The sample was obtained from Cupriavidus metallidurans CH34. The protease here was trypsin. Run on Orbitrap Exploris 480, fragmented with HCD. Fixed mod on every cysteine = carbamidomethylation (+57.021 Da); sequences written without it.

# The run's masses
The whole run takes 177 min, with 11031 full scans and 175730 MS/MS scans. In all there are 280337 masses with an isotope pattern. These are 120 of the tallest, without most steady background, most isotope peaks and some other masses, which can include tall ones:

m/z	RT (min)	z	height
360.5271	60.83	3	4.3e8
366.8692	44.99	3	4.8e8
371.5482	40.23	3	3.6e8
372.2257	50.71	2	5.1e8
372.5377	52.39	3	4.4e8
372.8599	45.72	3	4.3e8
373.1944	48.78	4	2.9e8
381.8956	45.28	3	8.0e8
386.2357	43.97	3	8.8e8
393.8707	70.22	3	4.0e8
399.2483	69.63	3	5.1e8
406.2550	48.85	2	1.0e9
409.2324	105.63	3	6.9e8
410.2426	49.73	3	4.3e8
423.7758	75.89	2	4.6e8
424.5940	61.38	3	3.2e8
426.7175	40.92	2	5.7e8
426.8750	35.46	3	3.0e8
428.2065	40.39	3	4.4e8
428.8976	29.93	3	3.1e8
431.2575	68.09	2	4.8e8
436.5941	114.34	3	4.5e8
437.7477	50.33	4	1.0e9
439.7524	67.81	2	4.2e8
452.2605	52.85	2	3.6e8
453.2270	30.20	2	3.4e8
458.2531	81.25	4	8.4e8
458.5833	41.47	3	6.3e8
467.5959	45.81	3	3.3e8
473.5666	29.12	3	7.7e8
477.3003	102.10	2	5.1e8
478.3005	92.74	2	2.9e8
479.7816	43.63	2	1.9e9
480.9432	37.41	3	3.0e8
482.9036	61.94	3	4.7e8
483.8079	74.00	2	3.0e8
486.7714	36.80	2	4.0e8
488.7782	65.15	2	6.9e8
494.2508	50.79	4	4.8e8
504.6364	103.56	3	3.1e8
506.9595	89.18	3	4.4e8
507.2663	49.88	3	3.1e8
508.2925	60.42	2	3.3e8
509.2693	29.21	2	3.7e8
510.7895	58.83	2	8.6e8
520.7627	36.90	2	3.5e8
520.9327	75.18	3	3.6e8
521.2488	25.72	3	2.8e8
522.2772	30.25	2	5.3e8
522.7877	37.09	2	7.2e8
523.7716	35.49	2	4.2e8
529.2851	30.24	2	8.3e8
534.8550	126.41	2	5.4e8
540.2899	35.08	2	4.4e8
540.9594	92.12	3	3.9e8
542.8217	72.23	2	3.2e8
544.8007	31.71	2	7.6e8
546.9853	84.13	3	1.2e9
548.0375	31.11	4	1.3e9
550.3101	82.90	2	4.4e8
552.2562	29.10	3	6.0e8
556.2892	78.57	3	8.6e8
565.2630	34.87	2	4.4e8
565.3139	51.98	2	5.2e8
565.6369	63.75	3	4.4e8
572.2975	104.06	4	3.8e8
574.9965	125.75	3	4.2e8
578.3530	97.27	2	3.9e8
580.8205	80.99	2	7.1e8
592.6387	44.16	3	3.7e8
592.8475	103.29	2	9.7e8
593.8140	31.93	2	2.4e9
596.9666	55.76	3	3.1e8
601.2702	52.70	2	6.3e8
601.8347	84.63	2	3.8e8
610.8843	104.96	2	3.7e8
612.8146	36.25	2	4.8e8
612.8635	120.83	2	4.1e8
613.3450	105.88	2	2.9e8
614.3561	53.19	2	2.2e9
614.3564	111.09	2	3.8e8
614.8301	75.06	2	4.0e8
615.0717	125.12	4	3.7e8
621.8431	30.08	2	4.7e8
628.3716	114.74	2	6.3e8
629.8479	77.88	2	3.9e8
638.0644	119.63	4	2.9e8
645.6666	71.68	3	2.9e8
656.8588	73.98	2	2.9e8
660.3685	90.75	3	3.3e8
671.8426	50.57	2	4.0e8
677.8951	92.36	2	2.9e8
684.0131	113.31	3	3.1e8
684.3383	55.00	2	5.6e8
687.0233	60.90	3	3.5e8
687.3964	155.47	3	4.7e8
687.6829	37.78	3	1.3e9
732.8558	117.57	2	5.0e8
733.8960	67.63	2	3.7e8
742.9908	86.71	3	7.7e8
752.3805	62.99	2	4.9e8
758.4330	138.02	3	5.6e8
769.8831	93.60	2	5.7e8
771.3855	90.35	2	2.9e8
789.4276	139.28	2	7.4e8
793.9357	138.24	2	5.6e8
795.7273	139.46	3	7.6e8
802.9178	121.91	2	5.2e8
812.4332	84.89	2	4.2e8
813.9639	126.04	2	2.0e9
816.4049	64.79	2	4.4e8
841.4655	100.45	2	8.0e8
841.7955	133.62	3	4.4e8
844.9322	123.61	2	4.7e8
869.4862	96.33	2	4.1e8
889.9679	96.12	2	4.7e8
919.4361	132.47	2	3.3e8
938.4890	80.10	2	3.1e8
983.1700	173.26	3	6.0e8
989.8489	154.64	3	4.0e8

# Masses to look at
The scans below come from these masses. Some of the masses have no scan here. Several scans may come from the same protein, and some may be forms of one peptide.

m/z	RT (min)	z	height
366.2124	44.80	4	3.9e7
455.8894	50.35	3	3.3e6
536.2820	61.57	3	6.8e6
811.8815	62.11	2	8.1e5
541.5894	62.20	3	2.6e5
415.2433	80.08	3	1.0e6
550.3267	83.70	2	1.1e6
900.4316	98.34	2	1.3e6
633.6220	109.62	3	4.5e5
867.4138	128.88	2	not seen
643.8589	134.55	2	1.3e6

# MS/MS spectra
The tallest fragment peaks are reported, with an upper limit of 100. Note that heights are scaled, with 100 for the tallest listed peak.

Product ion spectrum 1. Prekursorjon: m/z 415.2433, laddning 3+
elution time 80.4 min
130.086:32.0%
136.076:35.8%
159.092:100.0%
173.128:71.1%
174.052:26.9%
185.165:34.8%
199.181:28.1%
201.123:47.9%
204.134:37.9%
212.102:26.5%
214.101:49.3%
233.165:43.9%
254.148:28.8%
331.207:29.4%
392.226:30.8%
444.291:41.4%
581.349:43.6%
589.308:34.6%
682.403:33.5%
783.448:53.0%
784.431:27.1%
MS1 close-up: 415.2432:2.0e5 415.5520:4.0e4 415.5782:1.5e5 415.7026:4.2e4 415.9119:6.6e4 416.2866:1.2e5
Top candidate: LFSLTTHIVGR (99%)
Protein: Transcriptional regulator, TetR family (Rmet_5593, Q1LBM4)
Peak assignments: y7 783.448, a2 233.165, y5 581.349, y4 444.291, y6 682.403, y7^2+ 392.226, y3 331.207

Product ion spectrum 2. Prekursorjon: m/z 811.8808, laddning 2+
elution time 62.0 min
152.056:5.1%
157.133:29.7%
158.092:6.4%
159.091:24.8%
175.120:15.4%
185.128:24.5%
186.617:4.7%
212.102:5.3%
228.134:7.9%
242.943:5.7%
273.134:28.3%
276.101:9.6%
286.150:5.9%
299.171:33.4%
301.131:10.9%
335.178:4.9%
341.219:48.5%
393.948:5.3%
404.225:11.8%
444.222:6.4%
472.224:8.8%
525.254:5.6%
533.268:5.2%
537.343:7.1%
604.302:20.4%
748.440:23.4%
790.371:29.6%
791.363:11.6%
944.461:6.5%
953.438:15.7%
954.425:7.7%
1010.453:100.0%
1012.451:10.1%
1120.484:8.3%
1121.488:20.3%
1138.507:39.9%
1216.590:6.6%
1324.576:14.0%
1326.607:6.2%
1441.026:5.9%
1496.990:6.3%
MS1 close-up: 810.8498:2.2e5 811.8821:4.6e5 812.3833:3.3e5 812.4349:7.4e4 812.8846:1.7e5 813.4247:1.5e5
Top candidate: ALNWQGYGEAETQR (99%)
Protein: Transcriptional regulator, TetR family (Rmet_5593, Q1LBM4)
Peak assignments: y9 1010.453, y10 1138.507, b3 299.171, a2 157.133, y7 790.371, int(NW-CO) 273.134, immonium W 159.091, b2 185.128, y5 604.302, y10-NH3 1121.488, y8 953.438, y1 175.120, y11 1324.576, y3 404.225, int(NW) 301.131, y10-H2O 1120.484, int(LN) 228.134, y1-NH3 158.092, y2-NH3 286.150, y4 533.268

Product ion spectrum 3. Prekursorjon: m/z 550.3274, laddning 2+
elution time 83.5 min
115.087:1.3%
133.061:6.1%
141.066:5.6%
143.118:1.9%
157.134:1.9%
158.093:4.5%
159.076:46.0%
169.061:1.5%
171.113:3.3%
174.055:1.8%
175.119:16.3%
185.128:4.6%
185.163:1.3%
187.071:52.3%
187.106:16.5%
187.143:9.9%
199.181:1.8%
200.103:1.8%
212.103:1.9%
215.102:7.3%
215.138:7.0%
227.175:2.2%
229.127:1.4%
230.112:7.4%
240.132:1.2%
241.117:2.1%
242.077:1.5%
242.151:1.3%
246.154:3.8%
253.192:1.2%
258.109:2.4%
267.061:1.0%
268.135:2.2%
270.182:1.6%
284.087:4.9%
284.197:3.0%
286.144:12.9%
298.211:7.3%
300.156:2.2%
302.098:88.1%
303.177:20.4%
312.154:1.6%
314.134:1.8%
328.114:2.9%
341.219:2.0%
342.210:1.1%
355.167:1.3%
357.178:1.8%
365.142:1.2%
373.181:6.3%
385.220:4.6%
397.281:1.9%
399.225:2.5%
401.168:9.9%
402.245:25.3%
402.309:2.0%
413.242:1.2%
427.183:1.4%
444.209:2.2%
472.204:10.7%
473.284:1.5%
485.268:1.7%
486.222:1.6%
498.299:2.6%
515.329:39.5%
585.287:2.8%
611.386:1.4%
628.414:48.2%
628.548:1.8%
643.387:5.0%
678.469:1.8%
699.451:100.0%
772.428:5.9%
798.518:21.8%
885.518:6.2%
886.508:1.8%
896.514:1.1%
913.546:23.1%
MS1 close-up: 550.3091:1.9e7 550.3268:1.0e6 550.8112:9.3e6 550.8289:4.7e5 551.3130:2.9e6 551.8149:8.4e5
Top candidate: TLLEGLVAQR (60%); TLLEGLAVQR (10%); something else (30%)
The order of two neighbouring residues is in doubt.
Protein: Transcriptional regulator, TetR family (Rmet_5593, Q1LBM4), if the peptide is right
Peak assignments for the first candidate: y2 303.177, y1 175.119, a2 187.143, b2 215.138, y8 885.518, y7 772.428, y6 643.387, y1-NH3 158.093, y4 473.284

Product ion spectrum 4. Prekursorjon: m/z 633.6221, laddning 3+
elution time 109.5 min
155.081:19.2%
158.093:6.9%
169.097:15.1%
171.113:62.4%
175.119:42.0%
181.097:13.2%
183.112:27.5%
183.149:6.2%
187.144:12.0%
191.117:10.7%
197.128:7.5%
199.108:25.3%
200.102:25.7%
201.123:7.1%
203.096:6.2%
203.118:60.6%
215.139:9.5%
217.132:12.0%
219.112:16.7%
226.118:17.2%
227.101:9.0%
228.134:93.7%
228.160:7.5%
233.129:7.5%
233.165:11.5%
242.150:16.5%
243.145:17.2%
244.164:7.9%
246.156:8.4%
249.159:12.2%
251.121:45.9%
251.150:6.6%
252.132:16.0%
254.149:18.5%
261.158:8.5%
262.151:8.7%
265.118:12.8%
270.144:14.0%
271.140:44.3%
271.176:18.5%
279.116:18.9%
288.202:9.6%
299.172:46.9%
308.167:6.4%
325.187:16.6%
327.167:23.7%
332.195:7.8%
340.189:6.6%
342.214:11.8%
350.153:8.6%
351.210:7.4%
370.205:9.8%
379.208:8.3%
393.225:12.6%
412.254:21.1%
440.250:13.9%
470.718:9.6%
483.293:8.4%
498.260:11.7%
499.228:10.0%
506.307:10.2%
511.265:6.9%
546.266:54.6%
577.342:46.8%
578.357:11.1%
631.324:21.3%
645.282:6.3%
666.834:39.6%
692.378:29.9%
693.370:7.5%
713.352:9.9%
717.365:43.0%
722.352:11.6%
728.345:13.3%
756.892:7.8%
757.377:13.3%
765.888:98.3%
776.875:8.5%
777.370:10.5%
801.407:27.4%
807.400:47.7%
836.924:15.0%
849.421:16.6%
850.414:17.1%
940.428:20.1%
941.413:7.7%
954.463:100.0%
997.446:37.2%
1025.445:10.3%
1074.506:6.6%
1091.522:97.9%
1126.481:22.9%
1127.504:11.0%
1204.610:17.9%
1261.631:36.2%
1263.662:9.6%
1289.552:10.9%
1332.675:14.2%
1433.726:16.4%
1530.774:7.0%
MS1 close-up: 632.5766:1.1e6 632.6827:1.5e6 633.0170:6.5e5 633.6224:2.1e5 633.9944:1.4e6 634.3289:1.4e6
Top candidate: FMAFLYEGPDTEHWR (90%)
Protein: Transcriptional regulator, TetR family (Rmet_5593, Q1LBM4)
Peak assignments: a2 251.121, y1 175.119, y8 997.446, y9 1126.481, y7 940.428, b2 279.116, y5 728.345, y3 498.260, y10 1289.552, y8^2+ 499.228, y7^2+ 470.718, b3 350.153, b8-H2O 941.413, y1-NH3 158.093, y10^2+ 645.282

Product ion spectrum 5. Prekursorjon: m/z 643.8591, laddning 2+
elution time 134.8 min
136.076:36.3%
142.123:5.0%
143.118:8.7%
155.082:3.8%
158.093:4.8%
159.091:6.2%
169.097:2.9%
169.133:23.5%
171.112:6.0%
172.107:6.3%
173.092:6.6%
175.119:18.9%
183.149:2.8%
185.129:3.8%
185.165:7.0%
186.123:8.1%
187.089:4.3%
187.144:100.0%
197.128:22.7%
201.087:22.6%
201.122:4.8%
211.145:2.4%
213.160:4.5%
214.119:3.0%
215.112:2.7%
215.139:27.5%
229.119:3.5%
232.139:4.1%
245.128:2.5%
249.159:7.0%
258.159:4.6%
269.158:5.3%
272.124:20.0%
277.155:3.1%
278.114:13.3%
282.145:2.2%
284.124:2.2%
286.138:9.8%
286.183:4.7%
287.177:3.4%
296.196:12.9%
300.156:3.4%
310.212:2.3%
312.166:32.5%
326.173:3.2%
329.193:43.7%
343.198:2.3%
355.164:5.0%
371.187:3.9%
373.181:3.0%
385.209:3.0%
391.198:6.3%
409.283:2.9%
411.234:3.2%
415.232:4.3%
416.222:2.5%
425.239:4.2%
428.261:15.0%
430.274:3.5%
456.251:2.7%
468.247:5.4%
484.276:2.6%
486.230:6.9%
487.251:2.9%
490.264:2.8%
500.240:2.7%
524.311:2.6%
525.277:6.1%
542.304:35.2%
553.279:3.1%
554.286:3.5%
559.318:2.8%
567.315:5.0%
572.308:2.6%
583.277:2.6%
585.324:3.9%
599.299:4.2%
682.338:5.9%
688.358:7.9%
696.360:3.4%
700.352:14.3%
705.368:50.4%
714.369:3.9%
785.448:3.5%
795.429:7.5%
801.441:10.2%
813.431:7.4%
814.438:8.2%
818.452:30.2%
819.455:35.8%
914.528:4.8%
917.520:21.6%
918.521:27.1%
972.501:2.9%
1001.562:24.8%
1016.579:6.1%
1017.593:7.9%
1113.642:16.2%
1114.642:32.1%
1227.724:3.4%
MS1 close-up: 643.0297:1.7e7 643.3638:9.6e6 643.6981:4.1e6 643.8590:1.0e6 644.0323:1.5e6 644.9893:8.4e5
Top candidate: VWSLLEEVVGR (90%)
Protein: Transcriptional regulator, TetR family (Rmet_5593, Q1LBM4)
Peak assignments: y9 1001.562, y1 175.119, y7 801.441, y6 688.358, immonium W 159.091, y8 914.528, y1-NH3 158.093, a2 258.159, y2 232.139, y10-H2O^2+ 585.324, y4 430.274, b3 373.181, y5 559.318, y2-NH3 215.112
Looks chimeric with: TIAEAVDLPVVLYNVPGR (3+), giving b2 215.139, y3 329.193, y4 428.261, y5 542.304, y6 705.368, b8 813.431, y7 818.452, y8 917.520, y9 1016.579, y10 1113.642

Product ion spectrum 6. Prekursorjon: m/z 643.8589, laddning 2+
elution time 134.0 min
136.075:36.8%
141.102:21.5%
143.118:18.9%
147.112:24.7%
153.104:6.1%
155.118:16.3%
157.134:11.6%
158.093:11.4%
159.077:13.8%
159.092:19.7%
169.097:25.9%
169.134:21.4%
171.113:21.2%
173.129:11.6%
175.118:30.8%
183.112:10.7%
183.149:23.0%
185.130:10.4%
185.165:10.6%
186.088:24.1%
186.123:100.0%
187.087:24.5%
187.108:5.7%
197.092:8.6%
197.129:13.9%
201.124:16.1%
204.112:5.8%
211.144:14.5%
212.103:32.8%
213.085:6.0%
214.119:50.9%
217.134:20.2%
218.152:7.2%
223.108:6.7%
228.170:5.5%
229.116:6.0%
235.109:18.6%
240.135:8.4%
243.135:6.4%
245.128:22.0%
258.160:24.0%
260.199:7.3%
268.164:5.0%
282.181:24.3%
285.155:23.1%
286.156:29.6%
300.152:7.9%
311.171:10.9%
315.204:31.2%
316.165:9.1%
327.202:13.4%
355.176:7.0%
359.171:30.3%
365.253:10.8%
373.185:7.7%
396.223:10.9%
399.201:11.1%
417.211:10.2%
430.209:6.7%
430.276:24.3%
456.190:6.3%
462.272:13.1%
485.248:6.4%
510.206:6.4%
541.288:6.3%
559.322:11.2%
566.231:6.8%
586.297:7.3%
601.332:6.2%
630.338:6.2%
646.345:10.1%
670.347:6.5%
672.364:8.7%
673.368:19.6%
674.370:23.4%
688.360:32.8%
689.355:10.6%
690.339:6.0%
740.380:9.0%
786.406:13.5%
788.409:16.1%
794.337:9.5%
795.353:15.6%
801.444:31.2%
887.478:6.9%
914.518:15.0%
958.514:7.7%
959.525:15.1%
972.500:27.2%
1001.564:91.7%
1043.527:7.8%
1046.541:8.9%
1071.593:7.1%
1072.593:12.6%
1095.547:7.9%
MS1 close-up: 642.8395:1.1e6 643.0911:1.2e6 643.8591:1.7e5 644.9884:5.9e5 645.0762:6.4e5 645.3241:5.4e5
The same precursor as scan 5. Recurring here: scan 5's b3, y1, y4, y5, y6, y7, y8 and y9.
Top candidate: VWSLLEEVVGR (99%)
Protein: Transcriptional regulator, TetR family (Rmet_5593, Q1LBM4)
Peak assignments: y9 1001.564, y6 688.360, y7 801.444, y1 175.118, b2 286.156, y4 430.276, a2 258.160, immonium W 159.092, y8 914.518, y1-NH3 158.093, y5 559.322, b3 373.185, b3-H2O 355.176, y6-H2O 670.347

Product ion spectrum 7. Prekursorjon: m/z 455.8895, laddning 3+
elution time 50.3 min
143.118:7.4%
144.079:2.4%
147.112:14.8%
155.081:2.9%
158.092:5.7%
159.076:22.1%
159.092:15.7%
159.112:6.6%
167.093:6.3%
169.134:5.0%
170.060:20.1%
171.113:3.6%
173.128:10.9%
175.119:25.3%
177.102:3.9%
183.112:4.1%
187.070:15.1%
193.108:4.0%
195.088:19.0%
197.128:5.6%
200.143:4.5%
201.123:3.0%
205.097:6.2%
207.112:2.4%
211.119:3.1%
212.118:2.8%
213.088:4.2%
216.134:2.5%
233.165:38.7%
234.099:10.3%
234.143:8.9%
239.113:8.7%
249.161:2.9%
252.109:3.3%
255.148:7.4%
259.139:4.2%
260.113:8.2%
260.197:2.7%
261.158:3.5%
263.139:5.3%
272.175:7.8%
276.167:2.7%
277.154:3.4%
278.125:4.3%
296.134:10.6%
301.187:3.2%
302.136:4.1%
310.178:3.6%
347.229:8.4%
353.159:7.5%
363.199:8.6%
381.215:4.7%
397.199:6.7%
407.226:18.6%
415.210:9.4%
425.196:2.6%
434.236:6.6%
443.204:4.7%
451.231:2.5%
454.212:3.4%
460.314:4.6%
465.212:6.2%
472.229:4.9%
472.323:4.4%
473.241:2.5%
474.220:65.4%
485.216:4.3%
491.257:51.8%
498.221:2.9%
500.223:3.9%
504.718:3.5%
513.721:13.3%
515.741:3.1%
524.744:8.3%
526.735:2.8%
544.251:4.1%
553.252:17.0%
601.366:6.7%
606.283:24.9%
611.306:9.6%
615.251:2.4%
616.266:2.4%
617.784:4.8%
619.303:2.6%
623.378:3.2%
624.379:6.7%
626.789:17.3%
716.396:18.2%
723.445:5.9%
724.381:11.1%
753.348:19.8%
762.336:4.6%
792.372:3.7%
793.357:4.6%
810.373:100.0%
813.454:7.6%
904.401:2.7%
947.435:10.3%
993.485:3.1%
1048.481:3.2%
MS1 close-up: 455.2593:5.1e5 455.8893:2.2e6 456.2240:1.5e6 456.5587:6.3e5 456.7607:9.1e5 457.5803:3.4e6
Top candidate: LFGTHGFDGASTR (99%)
Protein: Transcriptional regulator, TetR family (Rmet_5593, Q1LBM4)
Peak assignments: y8 810.373, y9^2+ 474.220, y5 491.257, a2 233.165, y1 175.119, y6 606.283, int(GT) 159.076, y7 753.348, int(HG) 195.088, y12^2+ 626.789, y11^2+ 553.252, int(GTH) 296.134, y9 947.435, int(TH) 239.113, y3 363.199, y10^2+ 524.744, int(GTHG) 353.159, y4 434.236, int(HG-CO) 167.093, int(FG) 205.097, y9-H2O^2+ 465.212, y1-NH3 158.092, y12-H2O^2+ 617.784, int(FGTH) 443.204, int(GTH-H2O) 278.125, y2-NH3 259.139, y11-H2O^2+ 544.251, int(FG-CO) 177.102, b2 261.158, y10 1048.481, y10-H2O^2+ 515.741, int(TH-CO) 211.119, y2 276.167

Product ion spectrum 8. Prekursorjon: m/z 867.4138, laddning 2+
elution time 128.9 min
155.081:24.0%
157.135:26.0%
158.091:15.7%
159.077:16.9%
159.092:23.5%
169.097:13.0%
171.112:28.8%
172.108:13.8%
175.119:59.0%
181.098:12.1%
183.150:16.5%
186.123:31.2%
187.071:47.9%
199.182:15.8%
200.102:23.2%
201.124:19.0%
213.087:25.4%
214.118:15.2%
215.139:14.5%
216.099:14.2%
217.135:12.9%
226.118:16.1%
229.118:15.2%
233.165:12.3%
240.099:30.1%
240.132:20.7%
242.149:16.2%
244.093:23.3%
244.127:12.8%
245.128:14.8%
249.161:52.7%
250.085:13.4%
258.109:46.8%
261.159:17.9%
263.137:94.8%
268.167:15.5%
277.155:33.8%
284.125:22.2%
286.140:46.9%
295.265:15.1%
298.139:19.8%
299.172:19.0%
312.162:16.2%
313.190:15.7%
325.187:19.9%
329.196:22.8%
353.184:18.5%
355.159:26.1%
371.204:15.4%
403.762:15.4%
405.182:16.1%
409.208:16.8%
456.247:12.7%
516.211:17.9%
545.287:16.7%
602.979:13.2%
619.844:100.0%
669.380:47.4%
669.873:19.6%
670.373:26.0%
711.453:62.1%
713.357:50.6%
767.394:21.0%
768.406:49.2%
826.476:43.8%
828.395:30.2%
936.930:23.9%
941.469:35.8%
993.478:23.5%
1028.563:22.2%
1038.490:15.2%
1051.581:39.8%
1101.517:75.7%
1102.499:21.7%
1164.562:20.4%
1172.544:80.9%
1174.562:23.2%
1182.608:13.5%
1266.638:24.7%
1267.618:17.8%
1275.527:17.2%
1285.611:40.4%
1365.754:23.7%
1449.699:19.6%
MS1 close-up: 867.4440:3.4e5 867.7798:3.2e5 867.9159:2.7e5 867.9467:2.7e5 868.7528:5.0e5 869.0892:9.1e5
Top candidate: EGVYLACIDYFVER (99%)
Protein: Transcriptional regulator, TetR family (Rmet_5593, Q1LBM4)
Peak assignments: y9 1172.544, y8 1101.517, y1 175.119, y5 713.357, b2 187.071, b3 286.140, y10 1285.611, y7 941.469, y6 828.395, y10-H2O 1267.618, a2 159.077, y1-NH3 158.091

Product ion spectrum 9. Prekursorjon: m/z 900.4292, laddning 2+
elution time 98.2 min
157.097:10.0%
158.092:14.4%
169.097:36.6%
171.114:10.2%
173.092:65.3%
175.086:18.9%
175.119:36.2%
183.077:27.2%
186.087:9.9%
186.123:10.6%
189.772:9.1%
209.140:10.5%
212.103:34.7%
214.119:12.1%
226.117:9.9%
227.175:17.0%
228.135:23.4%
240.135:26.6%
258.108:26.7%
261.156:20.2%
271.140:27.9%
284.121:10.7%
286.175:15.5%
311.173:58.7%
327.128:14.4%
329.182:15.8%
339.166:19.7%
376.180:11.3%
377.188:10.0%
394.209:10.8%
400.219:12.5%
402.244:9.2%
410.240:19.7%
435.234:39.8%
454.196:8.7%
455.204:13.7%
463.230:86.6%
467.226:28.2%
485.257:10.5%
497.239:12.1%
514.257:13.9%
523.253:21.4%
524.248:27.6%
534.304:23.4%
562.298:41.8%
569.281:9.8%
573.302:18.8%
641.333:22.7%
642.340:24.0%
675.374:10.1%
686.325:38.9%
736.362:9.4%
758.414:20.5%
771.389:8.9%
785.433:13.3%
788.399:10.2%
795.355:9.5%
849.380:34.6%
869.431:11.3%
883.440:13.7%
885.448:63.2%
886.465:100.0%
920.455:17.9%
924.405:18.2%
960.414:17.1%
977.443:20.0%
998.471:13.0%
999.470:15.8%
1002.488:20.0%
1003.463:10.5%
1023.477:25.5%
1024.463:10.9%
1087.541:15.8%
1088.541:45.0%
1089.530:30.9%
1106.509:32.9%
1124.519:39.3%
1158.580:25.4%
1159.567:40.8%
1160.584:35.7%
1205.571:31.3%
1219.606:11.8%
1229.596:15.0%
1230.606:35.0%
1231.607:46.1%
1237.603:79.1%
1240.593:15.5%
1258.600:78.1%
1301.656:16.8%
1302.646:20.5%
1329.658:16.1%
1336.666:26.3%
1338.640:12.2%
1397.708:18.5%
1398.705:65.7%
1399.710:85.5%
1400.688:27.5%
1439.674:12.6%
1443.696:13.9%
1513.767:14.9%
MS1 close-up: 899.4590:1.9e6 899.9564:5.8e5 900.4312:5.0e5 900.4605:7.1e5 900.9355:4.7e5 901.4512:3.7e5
Top candidate: EAGVNAPALQYYFDNK (90%)
Protein: Transcriptional regulator, TetR family (Rmet_5593, Q1LBM4)
Peak assignments: y10 1258.600, a2 173.092, y5 686.325, y6 849.380, b6-H2O 524.248, b2-H2O 183.077, b3 258.108, y4 523.253, y2 261.156, y7 977.443, b4-H2O 339.166, y7-NH3 960.414, y11 1329.658, y10-H2O 1240.593, y12 1443.696, y3 376.180, b5-NH3 454.196

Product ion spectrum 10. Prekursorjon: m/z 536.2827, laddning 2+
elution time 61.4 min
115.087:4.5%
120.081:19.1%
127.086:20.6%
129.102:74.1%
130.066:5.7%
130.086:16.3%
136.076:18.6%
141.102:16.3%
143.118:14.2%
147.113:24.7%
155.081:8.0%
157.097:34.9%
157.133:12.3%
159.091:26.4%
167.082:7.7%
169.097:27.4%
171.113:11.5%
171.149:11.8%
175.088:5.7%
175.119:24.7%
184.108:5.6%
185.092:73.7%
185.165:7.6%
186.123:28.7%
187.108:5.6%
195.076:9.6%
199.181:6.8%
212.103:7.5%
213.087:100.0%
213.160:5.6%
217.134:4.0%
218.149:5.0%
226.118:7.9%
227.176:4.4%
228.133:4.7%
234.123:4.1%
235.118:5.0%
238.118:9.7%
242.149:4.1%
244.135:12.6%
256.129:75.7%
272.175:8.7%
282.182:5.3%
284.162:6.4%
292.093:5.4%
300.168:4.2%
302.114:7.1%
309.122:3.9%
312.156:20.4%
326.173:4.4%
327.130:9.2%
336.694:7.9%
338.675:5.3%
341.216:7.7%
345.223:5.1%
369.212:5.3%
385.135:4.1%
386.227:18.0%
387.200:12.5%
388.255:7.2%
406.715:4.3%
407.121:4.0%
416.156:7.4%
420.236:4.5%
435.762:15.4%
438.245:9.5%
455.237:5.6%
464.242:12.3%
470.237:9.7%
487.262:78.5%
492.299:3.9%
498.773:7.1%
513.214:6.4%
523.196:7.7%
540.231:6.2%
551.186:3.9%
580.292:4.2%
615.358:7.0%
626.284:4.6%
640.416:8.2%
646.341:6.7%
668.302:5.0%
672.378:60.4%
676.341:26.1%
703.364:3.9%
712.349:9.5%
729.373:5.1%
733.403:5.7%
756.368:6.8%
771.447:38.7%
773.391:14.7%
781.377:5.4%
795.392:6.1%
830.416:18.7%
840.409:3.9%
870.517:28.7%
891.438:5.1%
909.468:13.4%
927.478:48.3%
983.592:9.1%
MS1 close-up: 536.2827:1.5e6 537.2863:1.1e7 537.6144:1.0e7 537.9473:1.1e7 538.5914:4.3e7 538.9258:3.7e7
Top candidate: AGLGPPAAFDR (60%); something else (40%)
Protein: Transcriptional regulator, TetR family (Rmet_5593, Q1LBM4), if the peptide is right
Peak assignments: y6 676.341, y1 175.119, immonium F 120.081, y8 830.416, y7 773.391, y7^2+ 387.200, y7-NH3 756.368, y6^2+ 338.675, b3 242.149

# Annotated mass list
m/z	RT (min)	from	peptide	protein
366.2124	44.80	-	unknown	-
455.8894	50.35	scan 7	LFGTHGFDGASTR	Transcriptional regulator, TetR family (Q1LBM4)
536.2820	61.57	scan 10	AGLGPPAAFDR (uncertain)	Transcriptional regulator, TetR family (Q1LBM4), if the peptide is right
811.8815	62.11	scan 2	ALNWQGYGEAETQR	Transcriptional regulator, TetR family (Q1LBM4)
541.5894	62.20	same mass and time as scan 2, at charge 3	ALNWQGYGEAETQR	Transcriptional regulator, TetR family (Q1LBM4)
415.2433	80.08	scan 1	LFSLTTHIVGR	Transcriptional regulator, TetR family (Q1LBM4)
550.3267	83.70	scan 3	TLLEGLVAQR (uncertain)	Transcriptional regulator, TetR family (Q1LBM4), if the peptide is right
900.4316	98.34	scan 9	EAGVNAPALQYYFDNK	Transcriptional regulator, TetR family (Q1LBM4)
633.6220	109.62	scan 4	FMAFLYEGPDTEHWR	Transcriptional regulator, TetR family (Q1LBM4)
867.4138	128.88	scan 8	EGVYLACIDYFVER	Transcriptional regulator, TetR family (Q1LBM4)
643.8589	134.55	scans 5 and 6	VWSLLEEVVGR	Transcriptional regulator, TetR family (Q1LBM4)

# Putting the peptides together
- Scans 1, 2, 4, 5, 6, 7, 8 and 9: 7 peptides of Transcriptional regulator, TetR family (Rmet_5593, Q1LBM4). These scans cover residues 29-41, 46-86, 112-126, 153-163 and 198-211 of its 233 residues. Scans 3 and 10 may belong here too.